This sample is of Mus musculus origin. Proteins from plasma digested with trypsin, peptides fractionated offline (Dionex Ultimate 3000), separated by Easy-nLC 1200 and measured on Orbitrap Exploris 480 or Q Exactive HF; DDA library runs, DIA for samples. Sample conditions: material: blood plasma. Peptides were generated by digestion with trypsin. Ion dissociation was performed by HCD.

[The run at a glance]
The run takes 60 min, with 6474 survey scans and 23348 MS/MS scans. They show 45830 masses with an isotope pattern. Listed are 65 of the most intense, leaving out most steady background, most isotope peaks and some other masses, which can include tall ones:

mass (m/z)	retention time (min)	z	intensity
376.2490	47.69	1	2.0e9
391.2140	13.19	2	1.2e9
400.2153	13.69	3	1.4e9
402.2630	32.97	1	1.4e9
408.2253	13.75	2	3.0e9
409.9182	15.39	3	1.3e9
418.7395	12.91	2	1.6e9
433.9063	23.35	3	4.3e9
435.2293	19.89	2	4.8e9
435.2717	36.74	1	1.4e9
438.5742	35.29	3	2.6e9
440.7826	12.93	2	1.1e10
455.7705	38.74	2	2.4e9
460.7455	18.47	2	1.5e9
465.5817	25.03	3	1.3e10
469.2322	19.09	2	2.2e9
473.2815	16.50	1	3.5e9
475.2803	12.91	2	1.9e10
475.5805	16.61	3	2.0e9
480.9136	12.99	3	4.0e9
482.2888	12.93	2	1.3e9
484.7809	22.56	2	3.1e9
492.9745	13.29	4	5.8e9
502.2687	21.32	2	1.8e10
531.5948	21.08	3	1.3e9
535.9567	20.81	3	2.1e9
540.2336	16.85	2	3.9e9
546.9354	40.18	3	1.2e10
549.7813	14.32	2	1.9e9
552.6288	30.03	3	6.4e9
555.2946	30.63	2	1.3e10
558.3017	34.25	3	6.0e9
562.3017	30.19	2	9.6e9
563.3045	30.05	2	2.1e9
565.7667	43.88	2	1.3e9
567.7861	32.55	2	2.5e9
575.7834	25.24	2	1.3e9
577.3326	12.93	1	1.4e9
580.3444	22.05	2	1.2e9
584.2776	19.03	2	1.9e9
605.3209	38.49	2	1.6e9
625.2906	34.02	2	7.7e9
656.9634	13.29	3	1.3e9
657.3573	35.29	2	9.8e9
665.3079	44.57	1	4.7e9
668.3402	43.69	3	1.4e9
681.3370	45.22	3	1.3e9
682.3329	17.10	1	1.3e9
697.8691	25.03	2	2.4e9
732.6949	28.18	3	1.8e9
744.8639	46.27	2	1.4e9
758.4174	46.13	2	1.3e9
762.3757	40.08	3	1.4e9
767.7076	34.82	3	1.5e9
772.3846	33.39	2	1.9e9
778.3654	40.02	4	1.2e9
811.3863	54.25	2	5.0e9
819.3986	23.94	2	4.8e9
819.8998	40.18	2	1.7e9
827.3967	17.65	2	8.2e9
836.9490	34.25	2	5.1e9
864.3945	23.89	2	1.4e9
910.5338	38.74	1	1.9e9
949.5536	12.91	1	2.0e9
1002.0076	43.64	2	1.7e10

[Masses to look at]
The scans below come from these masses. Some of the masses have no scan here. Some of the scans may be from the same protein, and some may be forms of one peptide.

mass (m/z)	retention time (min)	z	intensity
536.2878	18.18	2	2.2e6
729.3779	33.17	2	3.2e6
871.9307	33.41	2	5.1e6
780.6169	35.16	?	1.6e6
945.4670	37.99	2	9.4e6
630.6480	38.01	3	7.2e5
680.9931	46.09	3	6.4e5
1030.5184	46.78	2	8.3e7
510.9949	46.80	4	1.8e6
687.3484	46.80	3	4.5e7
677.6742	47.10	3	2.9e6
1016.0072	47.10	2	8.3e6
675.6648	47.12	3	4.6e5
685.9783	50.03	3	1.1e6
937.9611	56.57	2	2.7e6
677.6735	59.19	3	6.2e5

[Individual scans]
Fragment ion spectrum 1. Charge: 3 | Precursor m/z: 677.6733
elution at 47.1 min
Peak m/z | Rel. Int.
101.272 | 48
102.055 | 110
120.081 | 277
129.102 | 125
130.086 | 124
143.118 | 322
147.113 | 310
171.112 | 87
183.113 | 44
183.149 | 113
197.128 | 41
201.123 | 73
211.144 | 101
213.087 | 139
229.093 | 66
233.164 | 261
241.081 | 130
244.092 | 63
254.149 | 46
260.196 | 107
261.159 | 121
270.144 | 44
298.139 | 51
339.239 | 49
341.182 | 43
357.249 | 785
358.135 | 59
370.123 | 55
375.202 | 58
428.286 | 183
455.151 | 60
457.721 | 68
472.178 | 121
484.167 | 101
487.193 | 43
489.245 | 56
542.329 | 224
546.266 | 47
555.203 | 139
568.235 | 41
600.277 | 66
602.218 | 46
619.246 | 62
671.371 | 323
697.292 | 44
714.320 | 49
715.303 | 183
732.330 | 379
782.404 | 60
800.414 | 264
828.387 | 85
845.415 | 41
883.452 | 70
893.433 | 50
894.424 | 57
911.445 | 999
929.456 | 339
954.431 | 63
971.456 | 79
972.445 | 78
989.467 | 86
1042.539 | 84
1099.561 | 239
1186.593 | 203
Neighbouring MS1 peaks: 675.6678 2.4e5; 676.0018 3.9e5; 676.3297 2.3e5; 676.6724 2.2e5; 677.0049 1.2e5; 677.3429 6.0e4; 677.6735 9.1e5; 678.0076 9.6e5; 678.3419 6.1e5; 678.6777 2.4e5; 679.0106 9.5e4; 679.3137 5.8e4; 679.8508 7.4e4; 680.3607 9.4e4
Peaks accounted for: immonium E at 102.055 | immonium F at 120.081 | y(1)-H2O+ at 129.102 | y(1)-NH3+ at 130.086 | internal-GI-CO at 143.118 | y(1)+ at 147.113 | internal-GI at 171.112 | internal-LS-H2O at 183.113 | internal-PL-CO at 183.149 | internal-LS at 201.123 | internal-PL at 211.144 | internal-NN at 229.093 | a(2)+ at 233.164 | internal-EN at 244.092 | y(2)+ at 260.196 | b(2)+ at 261.159 | y(3)-H2O+ at 339.239 | y(3)+ at 357.249 | internal-NGAD at 358.135 | b(3)+ at 375.202 | y(4)+ at 428.286 | b(4)+ at 489.245 | y(5)+ at 542.329 | b(5)+ at 546.266 | b(6)-NH3+ at 600.277 | y(6)+ at 671.371 | b(7)-H2O+ at 714.320 | b(7)-NH3+ at 715.303 | b(7)+ at 732.330 | y(7)-H2O+ at 782.404 | y(7)+ at 800.414 | b(8)-NH3+ at 828.387 | b(8)+ at 845.415 | y(8)-H2O+ at 911.445 | y(8)+ at 929.456 | b(10)-H2O+ at 971.456 | b(10)-NH3+ at 972.445 | b(10)+ at 989.467 | y(9)+ at 1042.539 | y(10)+ at 1099.561 | y(11)+ at 1186.593
Leading candidate: IFNNGADLSGIT[Formyl]EENAPLK [0.90]

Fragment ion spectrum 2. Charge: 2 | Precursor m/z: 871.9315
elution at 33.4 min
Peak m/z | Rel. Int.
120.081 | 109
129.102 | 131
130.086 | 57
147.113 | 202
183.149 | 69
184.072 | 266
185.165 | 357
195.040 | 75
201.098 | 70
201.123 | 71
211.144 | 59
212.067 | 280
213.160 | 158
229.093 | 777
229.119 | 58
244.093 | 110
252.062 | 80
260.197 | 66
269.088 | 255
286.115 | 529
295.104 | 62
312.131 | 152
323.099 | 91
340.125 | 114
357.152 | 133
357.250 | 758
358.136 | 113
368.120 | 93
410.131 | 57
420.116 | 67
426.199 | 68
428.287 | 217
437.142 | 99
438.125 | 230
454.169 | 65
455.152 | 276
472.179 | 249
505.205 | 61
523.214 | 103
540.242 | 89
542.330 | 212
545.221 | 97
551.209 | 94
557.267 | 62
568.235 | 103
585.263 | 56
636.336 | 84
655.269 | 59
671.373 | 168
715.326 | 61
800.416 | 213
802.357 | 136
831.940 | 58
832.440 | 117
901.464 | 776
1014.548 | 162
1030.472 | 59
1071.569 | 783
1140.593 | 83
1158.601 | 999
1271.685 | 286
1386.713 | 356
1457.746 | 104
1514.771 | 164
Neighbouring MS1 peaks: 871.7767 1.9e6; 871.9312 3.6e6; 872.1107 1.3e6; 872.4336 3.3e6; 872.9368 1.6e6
Against scan 1, this peptide measures about 288.15 Da lighter. Shared peaks include that scan's y(1)+, y(2)+, y(3)+, y(4)+, y(5)+, y(6)+ and y(7)+.
Peaks accounted for: y(1)-H2O+ at 129.102 | y(1)-NH3+ at 130.086 | y(1)+ at 147.113 | internal-PL-CO at 183.149 | a(2)+ at 201.098 | internal-LS at 201.123 | internal-PL at 211.144 | b(2)-NH3+ at 212.067 | b(2)+ at 229.093 | internal-DL at 229.119 | internal-EN at 244.093 | y(2)+ at 260.197 | b(3)-NH3+ at 269.088 | b(3)+ at 286.115 | b(4)-NH3+ at 340.125 | b(4)+ at 357.152 | y(3)+ at 357.250 | internal-NGAD at 358.136 | y(4)+ at 428.287 | b(5)-H2O+ at 454.169 | b(5)-NH3+ at 455.152 | b(5)+ at 472.179 | y(5)+ at 542.330 | a(6)+ at 557.267 | b(6)-NH3+ at 568.235 | b(6)+ at 585.263 | b(7)-NH3+ at 655.269 | y(6)+ at 671.373 | y(7)+ at 800.416 | y(8)+ at 901.464 | y(9)+ at 1014.548 | y(10)+ at 1071.569 | y(11)-H2O+ at 1140.593 | y(11)+ at 1158.601 | y(12)+ at 1271.685 | y(13)+ at 1386.713 | y(14)+ at 1457.746 | y(15)+ at 1514.771
Leading candidate: NNGADLSGITEENAPLK [0.99]

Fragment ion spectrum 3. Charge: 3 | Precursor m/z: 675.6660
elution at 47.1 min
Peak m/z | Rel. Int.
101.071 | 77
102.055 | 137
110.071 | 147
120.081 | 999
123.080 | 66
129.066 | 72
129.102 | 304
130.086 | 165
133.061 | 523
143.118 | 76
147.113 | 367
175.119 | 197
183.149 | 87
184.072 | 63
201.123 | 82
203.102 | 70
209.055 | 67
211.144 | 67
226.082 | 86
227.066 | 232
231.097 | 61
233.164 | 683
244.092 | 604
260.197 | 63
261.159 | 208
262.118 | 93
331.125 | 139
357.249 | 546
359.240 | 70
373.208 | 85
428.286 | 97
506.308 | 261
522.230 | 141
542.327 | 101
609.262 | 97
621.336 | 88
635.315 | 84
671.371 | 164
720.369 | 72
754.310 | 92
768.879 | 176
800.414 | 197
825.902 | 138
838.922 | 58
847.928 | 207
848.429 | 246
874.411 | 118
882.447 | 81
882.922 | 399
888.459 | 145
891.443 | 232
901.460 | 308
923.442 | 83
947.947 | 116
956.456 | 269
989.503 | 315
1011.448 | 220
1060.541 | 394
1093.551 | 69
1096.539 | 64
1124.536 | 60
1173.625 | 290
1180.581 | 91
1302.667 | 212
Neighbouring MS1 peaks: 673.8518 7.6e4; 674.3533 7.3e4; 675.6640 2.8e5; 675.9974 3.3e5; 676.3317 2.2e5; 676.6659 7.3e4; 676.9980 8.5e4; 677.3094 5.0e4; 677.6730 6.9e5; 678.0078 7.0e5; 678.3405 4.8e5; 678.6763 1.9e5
Peaks accounted for: no ion series assigned
Leading candidate: not identified

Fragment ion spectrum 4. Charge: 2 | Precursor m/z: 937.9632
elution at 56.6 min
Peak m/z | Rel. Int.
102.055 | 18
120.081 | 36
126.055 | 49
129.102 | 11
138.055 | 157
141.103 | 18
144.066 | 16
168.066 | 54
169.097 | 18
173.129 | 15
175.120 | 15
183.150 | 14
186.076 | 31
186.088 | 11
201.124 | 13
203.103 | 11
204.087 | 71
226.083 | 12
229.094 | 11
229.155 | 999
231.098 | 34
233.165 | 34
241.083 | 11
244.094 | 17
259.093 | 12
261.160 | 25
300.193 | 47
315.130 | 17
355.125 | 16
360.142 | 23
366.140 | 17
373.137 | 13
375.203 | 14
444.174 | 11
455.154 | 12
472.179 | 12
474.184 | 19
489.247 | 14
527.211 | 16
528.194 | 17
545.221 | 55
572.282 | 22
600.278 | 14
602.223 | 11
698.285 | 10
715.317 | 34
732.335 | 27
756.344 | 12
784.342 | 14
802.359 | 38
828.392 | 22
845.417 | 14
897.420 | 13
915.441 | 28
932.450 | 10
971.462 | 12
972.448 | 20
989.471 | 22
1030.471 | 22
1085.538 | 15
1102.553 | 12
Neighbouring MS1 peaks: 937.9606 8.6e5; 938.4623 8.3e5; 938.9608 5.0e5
Compared with scan 1, the neutral mass is about 156.09 Da lighter. The peaks in common include scan 1's b(2)+, b(3)+, b(4)+, b(7)+, b(8)+ and b(10)+.
Peaks accounted for: immonium E at 102.055 | immonium F at 120.081 | internal-AP-CO at 141.103 | internal-AP at 169.097 | internal-LS-CO at 173.129 | internal-NA at 186.088 | internal-LS at 201.124 | internal-TE-CO at 203.103 | internal-EN-H2O at 226.083 | internal-NN at 229.094 | y(2)+ at 229.155 | internal-TE at 231.098 | a(2)+ at 233.165 | internal-EE-H2O at 241.083 | internal-EN at 244.094 | internal-EE at 259.093 | b(2)+ at 261.160 | y(3)+ at 300.193 | internal-ENA at 315.130 | internal-EEN-H2O at 355.125 | internal-TEE at 360.142 | internal-EEN at 373.137 | b(3)+ at 375.203 | internal-EENA at 444.174 | internal-TEEN at 474.184 | b(4)+ at 489.247 | b(6)-NH3+ at 600.278 | b(7)+ at 732.335 | y(7)-NH3+ at 756.344 | b(8)-NH3+ at 828.392 | b(8)+ at 845.417 | b(9)+ at 932.450 | b(10)-H2O+ at 971.462 | b(10)-NH3+ at 972.448 | b(10)+ at 989.471 | b(11)-NH3+ at 1085.538 | b(11)+ at 1102.553
Leading candidate: IFNNGADLSGITEENAPL [0.99]

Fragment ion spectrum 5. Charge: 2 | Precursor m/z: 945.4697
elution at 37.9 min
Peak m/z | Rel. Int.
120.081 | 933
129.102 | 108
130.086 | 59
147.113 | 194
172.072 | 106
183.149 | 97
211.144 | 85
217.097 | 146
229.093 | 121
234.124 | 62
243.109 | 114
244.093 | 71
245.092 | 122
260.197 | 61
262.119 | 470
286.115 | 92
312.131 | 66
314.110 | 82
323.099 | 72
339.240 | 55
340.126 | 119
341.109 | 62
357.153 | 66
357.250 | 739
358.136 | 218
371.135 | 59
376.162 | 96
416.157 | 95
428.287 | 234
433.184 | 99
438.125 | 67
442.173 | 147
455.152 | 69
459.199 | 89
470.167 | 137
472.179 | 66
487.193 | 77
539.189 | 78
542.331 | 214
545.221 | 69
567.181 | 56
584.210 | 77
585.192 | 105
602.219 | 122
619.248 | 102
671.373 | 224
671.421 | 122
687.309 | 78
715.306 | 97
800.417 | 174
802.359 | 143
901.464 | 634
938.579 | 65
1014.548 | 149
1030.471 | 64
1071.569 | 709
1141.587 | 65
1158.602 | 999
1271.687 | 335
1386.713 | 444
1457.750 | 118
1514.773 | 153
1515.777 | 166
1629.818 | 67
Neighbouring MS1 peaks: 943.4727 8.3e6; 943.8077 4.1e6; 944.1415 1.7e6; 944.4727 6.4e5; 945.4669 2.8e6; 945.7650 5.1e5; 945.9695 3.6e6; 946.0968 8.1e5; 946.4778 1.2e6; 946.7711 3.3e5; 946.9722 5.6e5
Against scan 2, the neutral mass is about 147.08 Da heavier. Recurring here: scan 2's y(8)+, y(9)+, y(10)+, y(11)+, y(12)+, y(13)+, y(14)+ and y(15)+. Shifted by that mass: that scan's b(2)+ to 376.162 (b(3)+ here), b(3)+ to 433.184 (b(4)+ here), b(5)+ to 619.248 (b(6)+ here).
Peaks accounted for: immonium F at 120.081 | y(1)-H2O+ at 129.102 | y(1)-NH3+ at 130.086 | y(1)+ at 147.113 | internal-NG at 172.072 | internal-PL-CO at 183.149 | internal-PL at 211.144 | internal-NN at 229.093 | a(2)+ at 234.124 | internal-NGA at 243.109 | internal-EN at 244.093 | b(2)-NH3+ at 245.092 | y(2)+ at 260.197 | b(2)+ at 262.119 | internal-NNG at 286.115 | y(3)-H2O+ at 339.240 | internal-NNGA at 357.153 | y(3)+ at 357.250 | internal-NGAD at 358.136 | b(3)+ at 376.162 | b(4)-NH3+ at 416.157 | y(4)+ at 428.287 | b(4)+ at 433.184 | b(5)-NH3+ at 487.193 | y(5)+ at 542.331 | b(6)-NH3+ at 602.219 | b(6)+ at 619.248 | y(6)+ at 671.373 | b(7)-NH3+ at 715.306 | y(7)+ at 800.417 | y(8)+ at 901.464 | y(9)+ at 1014.548 | y(10)+ at 1071.569 | y(11)+ at 1158.602 | y(12)+ at 1271.687 | y(13)+ at 1386.713 | y(14)+ at 1457.750 | y(15)+ at 1514.773 | y(15)+ isotope at 1515.777
Leading candidate: FNNGADLSGITEENAPLK [0.99]

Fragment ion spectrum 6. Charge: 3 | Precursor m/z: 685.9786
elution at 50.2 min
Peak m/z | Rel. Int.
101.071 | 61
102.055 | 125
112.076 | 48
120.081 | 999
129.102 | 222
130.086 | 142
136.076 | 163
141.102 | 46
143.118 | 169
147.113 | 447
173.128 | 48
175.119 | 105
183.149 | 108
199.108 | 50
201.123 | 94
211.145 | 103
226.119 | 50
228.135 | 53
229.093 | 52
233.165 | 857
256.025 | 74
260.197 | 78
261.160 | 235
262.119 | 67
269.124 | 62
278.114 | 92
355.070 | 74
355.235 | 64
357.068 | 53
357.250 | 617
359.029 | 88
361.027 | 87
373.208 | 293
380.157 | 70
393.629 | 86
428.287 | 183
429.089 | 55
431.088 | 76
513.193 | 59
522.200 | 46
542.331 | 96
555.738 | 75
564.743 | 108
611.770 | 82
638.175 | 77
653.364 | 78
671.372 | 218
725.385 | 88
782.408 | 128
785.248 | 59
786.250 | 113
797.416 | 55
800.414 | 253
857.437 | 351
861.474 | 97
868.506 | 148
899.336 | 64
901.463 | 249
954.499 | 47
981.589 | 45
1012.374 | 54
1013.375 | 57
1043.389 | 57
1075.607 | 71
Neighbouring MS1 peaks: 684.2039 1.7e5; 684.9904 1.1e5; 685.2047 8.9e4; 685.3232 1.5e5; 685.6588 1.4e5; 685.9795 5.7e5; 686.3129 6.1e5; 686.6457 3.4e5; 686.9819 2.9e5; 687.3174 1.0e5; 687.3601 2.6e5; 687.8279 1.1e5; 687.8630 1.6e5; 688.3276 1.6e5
Relative to scan 1, this peptide measures about 24.92 Da heavier. Shared peaks include that scan's b(2)+, y(1)+, y(2)+, y(3)+, y(4)+, y(5)+, y(6)+ and y(7)+.
Peaks accounted for: immonium E at 102.055 | immonium F at 120.081 | y(1)-H2O+ at 129.102 | y(1)-NH3+ at 130.086 | y(1)+ at 147.113 | internal-LS-CO at 173.128 | internal-PL-CO at 183.149 | internal-LS at 201.123 | internal-PL at 211.145 | internal-NN at 229.093 | a(2)+ at 233.165 | y(2)+ at 260.197 | b(2)+ at 261.160 | internal-FN at 262.119 | y(3)+ at 357.250 | y(4)+ at 428.287 | y(5)+ at 542.331 | y(6)-H2O+ at 653.364 | y(6)+ at 671.372 | y(7)-H2O+ at 782.408 | b(7)+ at 785.248 | y(7)+ at 800.414 | y(8)+ at 901.463
Leading candidate: IFNNGADLSGITEENAPLK, carrying an iron(III) ion in place of three protons (+52.911 Da) at an undetermined site [0.90]

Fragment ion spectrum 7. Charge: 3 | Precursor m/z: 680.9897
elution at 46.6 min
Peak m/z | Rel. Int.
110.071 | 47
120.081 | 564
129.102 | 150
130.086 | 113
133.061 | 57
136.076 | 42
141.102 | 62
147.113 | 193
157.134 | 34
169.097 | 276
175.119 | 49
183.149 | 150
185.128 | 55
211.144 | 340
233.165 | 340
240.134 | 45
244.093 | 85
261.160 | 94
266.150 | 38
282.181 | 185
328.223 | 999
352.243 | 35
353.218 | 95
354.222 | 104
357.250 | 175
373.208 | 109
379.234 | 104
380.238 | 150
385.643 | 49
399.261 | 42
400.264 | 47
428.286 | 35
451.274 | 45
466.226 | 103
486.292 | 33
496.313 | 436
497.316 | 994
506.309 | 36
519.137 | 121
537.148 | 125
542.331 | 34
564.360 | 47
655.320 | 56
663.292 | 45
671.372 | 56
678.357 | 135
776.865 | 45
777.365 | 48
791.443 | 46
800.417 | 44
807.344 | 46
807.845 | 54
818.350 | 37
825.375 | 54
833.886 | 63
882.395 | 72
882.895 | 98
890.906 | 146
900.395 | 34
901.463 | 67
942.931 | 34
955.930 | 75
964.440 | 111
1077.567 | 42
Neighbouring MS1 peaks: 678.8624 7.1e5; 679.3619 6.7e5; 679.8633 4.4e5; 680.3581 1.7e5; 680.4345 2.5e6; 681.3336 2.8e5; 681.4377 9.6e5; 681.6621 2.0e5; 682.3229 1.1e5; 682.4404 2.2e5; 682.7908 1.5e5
Against scan 1, the neutral mass is about 9.95 Da heavier. The peaks in common include that scan's b(2)+, y(1)+, y(3)+, y(4)+, y(5)+, y(6)+ and y(7)+.
Peaks accounted for: immonium F at 120.081 | y(1)-H2O+ at 129.102 | y(1)-NH3+ at 130.086 | y(1)+ at 147.113 | a(2)+ at 233.165 | b(2)+ at 261.160 | internal-APL at 282.181 | y(3)+ at 357.250 | y(4)+ at 428.286 | y(5)+ at 542.331 | y(6)+ at 671.372 | y(15)++ at 776.865 | y(15)++ isotope at 777.365 | y(7)+ at 800.417 | y(16)-NH3++ at 825.375 | y(16)++ at 833.886 | y(17)-NH3++ at 882.395 | y(17)-NH3++ isotope at 882.895 | y(17)++ at 890.906 | y(8)+ at 901.463 | y(18)-NH3++ at 955.930 | y(18)++ at 964.440
Leading candidate: IFNNGADLSGITEENAPLK and a calcium ion in place of two protons (+37.947 Da), position not fixed by the fragments [0.90]

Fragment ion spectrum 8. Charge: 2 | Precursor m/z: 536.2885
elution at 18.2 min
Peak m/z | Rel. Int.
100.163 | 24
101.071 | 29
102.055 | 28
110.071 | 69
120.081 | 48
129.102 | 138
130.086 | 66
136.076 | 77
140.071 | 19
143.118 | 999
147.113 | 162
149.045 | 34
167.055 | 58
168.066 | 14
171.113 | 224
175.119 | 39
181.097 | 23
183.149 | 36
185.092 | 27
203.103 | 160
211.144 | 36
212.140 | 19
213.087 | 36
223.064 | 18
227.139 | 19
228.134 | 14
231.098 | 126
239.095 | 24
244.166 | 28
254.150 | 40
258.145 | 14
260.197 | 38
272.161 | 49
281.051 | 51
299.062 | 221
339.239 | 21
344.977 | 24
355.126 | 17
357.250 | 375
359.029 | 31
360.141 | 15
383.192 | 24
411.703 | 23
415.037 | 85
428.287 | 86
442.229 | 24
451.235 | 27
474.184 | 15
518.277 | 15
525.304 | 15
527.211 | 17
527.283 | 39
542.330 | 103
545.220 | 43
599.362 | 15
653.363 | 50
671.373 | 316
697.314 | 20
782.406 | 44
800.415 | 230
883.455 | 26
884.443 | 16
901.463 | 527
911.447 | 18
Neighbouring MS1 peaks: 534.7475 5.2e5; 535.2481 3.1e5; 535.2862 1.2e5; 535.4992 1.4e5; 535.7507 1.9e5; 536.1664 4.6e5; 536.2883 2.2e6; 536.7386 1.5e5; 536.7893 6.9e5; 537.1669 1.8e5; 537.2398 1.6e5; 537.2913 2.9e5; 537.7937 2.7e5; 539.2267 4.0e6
Relative to scan 2, the neutral mass is about 671.29 Da lighter. Shared peaks include that scan's y(1)+, y(2)+, y(3)+, y(4)+, y(5)+, y(6)+, y(7)+ and y(8)+.
Peaks accounted for: immonium E at 102.055 | y(1)-H2O+ at 129.102 | y(1)-NH3+ at 130.086 | a(2)+ at 143.118 | y(1)+ at 147.113 | b(2)+ at 171.113 | internal-PL-CO at 183.149 | internal-TE-CO at 203.103 | internal-PL at 211.144 | internal-TE-H2O at 213.087 | internal-TE at 231.098 | a(3)+ at 244.166 | b(3)-H2O+ at 254.150 | y(2)+ at 260.197 | b(3)+ at 272.161 | y(3)-H2O+ at 339.239 | y(3)+ at 357.250 | internal-TEE at 360.141 | b(4)-H2O+ at 383.192 | y(4)+ at 428.287 | y(8)-H2O++ at 442.229 | y(8)++ at 451.235 | internal-TEEN at 474.184 | y(5)-NH3+ at 525.304 | p-H2O++ at 527.283 | y(5)+ at 542.330 | y(6)-H2O+ at 653.363 | y(6)+ at 671.373 | b(7)-H2O+ at 697.314 | y(7)-H2O+ at 782.406 | y(7)+ at 800.415 | y(8)-H2O+ at 883.455 | y(8)-NH3+ at 884.443 | y(8)+ at 901.463
Leading candidate: GITEENAPLK [0.99]

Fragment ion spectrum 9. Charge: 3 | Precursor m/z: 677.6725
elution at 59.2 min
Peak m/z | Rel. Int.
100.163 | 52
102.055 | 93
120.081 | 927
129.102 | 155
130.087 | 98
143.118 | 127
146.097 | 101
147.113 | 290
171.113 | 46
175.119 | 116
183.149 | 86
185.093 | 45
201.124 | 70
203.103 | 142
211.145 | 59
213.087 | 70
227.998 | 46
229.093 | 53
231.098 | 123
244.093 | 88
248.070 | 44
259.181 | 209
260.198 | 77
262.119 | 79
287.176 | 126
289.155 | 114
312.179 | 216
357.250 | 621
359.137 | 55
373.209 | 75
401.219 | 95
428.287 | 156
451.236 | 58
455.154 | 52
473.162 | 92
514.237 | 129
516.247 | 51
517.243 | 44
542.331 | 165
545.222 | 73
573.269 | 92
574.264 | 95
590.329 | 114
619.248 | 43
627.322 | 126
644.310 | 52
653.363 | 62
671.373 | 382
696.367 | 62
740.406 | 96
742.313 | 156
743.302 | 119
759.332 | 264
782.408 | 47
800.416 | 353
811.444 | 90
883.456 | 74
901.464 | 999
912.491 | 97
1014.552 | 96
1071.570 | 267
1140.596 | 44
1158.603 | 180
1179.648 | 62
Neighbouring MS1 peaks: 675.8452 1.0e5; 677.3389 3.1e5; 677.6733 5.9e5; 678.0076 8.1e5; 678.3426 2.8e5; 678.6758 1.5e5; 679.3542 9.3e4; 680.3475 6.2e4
Same precursor as scan 1, but 12 min later. A modification may sit on another residue here, which would move the fragments between the two sites. Recurring here: that scan's y(1)+, y(2)+, y(3)+, y(4)+, y(5)+, y(6)+ and y(7)+.
Peaks accounted for: immonium E at 102.055 | immonium F at 120.081 | y(1)-H2O+ at 129.102 | y(1)-NH3+ at 130.087 | internal-GI-CO at 143.118 | y(1)+ at 147.113 | internal-GI at 171.113 | internal-PL-CO at 183.149 | internal-LS at 201.124 | internal-TE-CO at 203.103 | internal-PL at 211.145 | internal-TE-H2O at 213.087 | internal-NN at 229.093 | internal-TE at 231.098 | internal-EN at 244.093 | y(2)+ at 260.198 | internal-FN at 262.119 | b(2)+ at 289.155 | y(3)+ at 357.250 | y(4)+ at 428.287 | y(8)++ at 451.236 | b(4)+ at 517.243 | y(5)+ at 542.331 | b(5)+ at 574.264 | y(6)-H2O+ at 653.363 | y(6)+ at 671.373 | b(7)-H2O+ at 742.313 | b(7)-NH3+ at 743.302 | y(7)-H2O+ at 782.408 | y(7)+ at 800.416 | y(8)-H2O+ at 883.456 | y(8)+ at 901.464 | y(9)+ at 1014.552 | y(10)+ at 1071.570 | y(11)-H2O+ at 1140.596 | y(11)+ at 1158.603
Leading candidate: [Formyl]-IFNNGADLSGITEENAPLK [0.80]

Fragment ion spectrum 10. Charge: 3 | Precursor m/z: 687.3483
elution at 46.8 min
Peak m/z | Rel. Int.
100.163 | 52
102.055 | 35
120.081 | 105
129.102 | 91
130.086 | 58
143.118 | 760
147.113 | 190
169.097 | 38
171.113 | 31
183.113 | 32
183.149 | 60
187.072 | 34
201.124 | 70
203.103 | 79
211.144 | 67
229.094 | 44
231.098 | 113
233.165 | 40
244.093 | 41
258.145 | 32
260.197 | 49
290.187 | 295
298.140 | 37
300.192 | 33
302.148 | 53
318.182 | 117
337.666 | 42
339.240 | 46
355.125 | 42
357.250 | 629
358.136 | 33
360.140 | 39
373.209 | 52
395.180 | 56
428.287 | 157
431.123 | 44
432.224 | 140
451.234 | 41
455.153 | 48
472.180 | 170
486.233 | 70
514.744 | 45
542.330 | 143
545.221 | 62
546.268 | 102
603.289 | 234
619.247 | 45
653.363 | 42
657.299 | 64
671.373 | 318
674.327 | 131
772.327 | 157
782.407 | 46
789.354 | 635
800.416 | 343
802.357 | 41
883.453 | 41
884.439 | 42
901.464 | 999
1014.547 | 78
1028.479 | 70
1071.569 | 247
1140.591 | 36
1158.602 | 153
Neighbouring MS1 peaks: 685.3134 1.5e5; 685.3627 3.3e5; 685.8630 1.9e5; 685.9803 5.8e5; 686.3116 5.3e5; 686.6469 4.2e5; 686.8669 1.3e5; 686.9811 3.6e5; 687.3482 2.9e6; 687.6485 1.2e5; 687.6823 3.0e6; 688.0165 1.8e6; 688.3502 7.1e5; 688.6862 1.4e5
Compared with scan 6, this peptide measures about 4.11 Da heavier. Shared peaks include that scan's y(1)+, y(2)+, y(3)+, y(4)+, y(5)+, y(6)+, y(7)+ and y(8)+. Shifted by that mass: scan 6's b(7)+ to 789.354.
Peaks accounted for: immonium E at 102.055 | immonium F at 120.081 | y(1)-H2O+ at 129.102 | y(1)-NH3+ at 130.086 | a(1)+ at 143.118 | y(1)+ at 147.113 | internal-AP at 169.097 | b(1)+ at 171.113 | internal-LS-H2O at 183.113 | internal-PL-CO at 183.149 | internal-AD at 187.072 | internal-LS at 201.124 | internal-TE-CO at 203.103 | internal-PL at 211.144 | internal-NN at 229.094 | internal-TE at 231.098 | internal-EN at 244.093 | internal-LSG at 258.145 | y(2)+ at 260.197 | a(2)+ at 290.187 | b(2)+ at 318.182 | y(3)-H2O+ at 339.240 | y(3)+ at 357.250 | internal-NGAD at 358.136 | internal-TEE at 360.140 | y(4)+ at 428.287 | b(3)+ at 432.224 | y(8)++ at 451.234 | y(5)+ at 542.330 | b(4)+ at 546.268 | b(5)+ at 603.289 | y(6)-H2O+ at 653.363 | b(6)-NH3+ at 657.299 | y(6)+ at 671.373 | b(6)+ at 674.327 | b(7)-NH3+ at 772.327 | y(7)-H2O+ at 782.407 | b(7)+ at 789.354 | y(7)+ at 800.416 | y(8)-H2O+ at 883.453 | y(8)+ at 901.464 | y(9)+ at 1014.547 | b(10)-H2O+ at 1028.479 | y(10)+ at 1071.569 | y(11)-H2O+ at 1140.591 | y(11)+ at 1158.602
Leading candidate: [Carbamidomethyl]-IFNNGADLSGITEENAPLK [0.85]

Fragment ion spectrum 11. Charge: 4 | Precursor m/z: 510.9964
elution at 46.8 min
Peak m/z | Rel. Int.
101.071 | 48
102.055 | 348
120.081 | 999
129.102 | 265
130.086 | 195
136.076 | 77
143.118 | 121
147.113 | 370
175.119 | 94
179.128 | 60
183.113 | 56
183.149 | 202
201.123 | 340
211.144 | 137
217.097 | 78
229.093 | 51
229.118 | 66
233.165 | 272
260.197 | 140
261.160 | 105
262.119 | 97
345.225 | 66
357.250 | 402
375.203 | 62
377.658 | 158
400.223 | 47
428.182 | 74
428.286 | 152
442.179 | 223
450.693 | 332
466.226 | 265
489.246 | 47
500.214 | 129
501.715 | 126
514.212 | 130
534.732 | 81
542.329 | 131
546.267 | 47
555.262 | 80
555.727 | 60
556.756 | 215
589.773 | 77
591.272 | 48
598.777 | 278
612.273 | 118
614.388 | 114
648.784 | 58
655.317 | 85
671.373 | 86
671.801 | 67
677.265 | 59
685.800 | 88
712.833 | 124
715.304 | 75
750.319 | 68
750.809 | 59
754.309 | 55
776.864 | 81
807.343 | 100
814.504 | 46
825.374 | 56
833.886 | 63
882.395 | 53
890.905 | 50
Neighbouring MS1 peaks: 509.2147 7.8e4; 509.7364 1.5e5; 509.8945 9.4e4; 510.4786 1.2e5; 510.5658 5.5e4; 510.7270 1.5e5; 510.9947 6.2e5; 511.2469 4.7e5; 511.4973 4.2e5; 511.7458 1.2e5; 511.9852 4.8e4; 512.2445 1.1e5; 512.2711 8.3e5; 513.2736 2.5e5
Peaks accounted for: no ion series assigned
Leading candidate: not identified

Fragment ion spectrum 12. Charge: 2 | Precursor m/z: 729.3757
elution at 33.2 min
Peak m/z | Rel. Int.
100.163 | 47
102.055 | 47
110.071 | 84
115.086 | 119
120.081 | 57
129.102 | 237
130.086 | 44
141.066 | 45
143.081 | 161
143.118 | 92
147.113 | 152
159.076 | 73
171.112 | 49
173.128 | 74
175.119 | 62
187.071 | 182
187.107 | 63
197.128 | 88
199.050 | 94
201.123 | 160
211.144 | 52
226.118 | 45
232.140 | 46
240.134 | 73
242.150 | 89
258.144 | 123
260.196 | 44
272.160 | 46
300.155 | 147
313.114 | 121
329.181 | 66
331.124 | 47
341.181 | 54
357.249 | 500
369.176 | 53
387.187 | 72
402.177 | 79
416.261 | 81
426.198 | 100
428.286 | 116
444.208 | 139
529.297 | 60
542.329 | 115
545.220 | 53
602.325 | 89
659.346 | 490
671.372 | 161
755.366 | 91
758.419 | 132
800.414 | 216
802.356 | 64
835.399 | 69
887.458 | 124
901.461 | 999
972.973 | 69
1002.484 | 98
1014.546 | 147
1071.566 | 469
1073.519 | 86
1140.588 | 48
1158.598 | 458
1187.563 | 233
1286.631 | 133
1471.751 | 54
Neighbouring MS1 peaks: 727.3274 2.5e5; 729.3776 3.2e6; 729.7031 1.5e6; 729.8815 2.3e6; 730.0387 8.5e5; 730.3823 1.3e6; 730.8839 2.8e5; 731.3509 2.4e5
Relative to scan 2, this peptide measures about 285.11 Da lighter. Shared peaks include that scan's y(4)+, y(5)+, y(6)+, y(7)+, y(8)+, y(9)+, y(10)+ and y(11)+. Shifted by that mass: scan 2's b(5)+ to 187.071 (b(2)+ here), b(6)+ to 300.155 (b(3)+ here).
Peaks accounted for: immonium E at 102.055 | y(1)-H2O+ at 129.102 | y(1)-NH3+ at 130.086 | internal-GI-CO at 143.118 | y(1)+ at 147.113 | a(2)+ at 159.076 | internal-GI at 171.112 | internal-LS-CO at 173.128 | b(2)+ at 187.071 | internal-LS at 201.123 | internal-PL at 211.144 | internal-LSG-H2O at 240.134 | internal-LSG at 258.144 | y(2)+ at 260.196 | a(3)+ at 272.160 | b(3)+ at 300.155 | y(3)+ at 357.249 | b(4)-H2O+ at 369.176 | b(4)+ at 387.187 | b(5)-H2O+ at 426.198 | y(4)+ at 428.286 | b(5)+ at 444.208 | y(5)+ at 542.329 | y(6)+ at 671.372 | y(7)+ at 800.414 | y(8)+ at 901.461 | y(9)+ at 1014.546 | y(10)+ at 1071.566 | y(11)-H2O+ at 1140.588 | y(11)+ at 1158.598
Leading candidate: ADLSGITEENAPLK [0.99]

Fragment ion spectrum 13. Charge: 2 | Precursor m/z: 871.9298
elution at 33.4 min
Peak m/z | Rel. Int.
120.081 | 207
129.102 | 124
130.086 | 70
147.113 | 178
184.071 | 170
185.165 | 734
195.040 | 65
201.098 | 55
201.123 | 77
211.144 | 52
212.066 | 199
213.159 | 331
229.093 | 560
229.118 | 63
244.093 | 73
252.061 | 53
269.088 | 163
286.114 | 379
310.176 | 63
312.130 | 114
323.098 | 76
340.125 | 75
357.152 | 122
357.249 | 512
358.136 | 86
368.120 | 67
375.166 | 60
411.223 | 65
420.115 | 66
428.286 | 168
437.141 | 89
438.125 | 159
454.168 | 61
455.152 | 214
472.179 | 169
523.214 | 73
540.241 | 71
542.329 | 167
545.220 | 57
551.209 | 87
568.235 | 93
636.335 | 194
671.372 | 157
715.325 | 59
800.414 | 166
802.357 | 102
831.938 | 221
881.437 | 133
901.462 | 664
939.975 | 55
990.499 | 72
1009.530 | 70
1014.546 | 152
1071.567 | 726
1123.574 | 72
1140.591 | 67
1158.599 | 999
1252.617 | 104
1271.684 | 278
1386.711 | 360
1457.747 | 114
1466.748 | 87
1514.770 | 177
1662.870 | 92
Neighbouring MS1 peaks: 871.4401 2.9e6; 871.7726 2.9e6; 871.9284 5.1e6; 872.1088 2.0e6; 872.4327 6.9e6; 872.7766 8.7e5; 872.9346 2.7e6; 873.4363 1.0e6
Same precursor as scan 2 and at about the same time. The peaks in common include that scan's y(8)+, y(9)+, y(10)+, y(11)+, y(12)+, y(13)+, y(14)+ and y(15)+.
Peaks accounted for: y(1)-H2O+ at 129.102 | y(1)-NH3+ at 130.086 | y(1)+ at 147.113 | a(2)+ at 201.098 | internal-LS at 201.123 | internal-PL at 211.144 | b(2)-NH3+ at 212.066 | b(2)+ at 229.093 | internal-DL at 229.118 | internal-EN at 244.093 | b(3)-NH3+ at 269.088 | b(3)+ at 286.114 | b(4)-NH3+ at 340.125 | b(4)+ at 357.152 | y(3)+ at 357.249 | internal-NGAD at 358.136 | y(4)+ at 428.286 | b(5)-H2O+ at 454.168 | b(5)-NH3+ at 455.152 | b(5)+ at 472.179 | y(5)+ at 542.329 | b(6)-NH3+ at 568.235 | y(6)+ at 671.372 | y(7)+ at 800.414 | y(8)+ at 901.462 | y(9)+ at 1014.546 | y(10)+ at 1071.567 | y(11)-H2O+ at 1140.591 | y(11)+ at 1158.599 | y(12)+ at 1271.684 | y(13)+ at 1386.711 | y(14)+ at 1457.747 | y(15)+ at 1514.770
Leading candidate: NNGADLSGITEENAPLK [0.99]

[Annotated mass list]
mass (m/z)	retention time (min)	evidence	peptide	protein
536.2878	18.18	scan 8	GITEENAPLK	Serpina1d (or a close relative)
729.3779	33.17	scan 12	ADLSGITEENAPLK	Serpina1d (or a close relative)
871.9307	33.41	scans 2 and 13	NNGADLSGITEENAPLK	Serpina1d (or a close relative)
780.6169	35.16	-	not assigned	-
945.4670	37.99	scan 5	FNNGADLSGITEENAPLK	Serpina1d (or a close relative)
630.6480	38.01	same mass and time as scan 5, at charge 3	FNNGADLSGITEENAPLK	Serpina1d (or a close relative)
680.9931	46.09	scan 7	IFNNGADLSGITEENAPLK + a calcium ion in place of two protons (+37.947 Da) (site open)	Serpina1d (or a close relative)
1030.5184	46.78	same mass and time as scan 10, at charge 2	[Carbamidomethyl]-IFNNGADLSGITEENAPLK	Serpina1d (or a close relative)
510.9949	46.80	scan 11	not assigned	-
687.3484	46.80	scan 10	[Carbamidomethyl]-IFNNGADLSGITEENAPLK	Serpina1d (or a close relative)
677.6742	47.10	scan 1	IFNNGADLSGIT[Formyl]EENAPLK	Serpina1d (or a close relative)
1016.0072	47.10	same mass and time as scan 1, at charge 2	IFNNGADLSGIT[Formyl]EENAPLK	Serpina1d (or a close relative)
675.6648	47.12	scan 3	not assigned	-
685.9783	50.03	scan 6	IFNNGADLSGITEENAPLK plus an iron(III) ion in place of three protons (+52.911 Da), site not determined	Serpina1d (or a close relative)
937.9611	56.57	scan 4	IFNNGADLSGITEENAPL	Serpina1d (or a close relative)
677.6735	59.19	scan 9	[Formyl]-IFNNGADLSGITEENAPLK (uncertain)	Serpina1d (or a close relative), if the peptide is right

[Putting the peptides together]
- Scans 1, 2, 4, 5, 6, 7, 8, 10, 12 and 13: 6 peptides of Alpha-1-antitrypsin 1-4 (Serpina1d, Q00897). These scans cover residues 329-347 of its 413 residues. Each could also come from a close relative. Scan 9 may belong here too.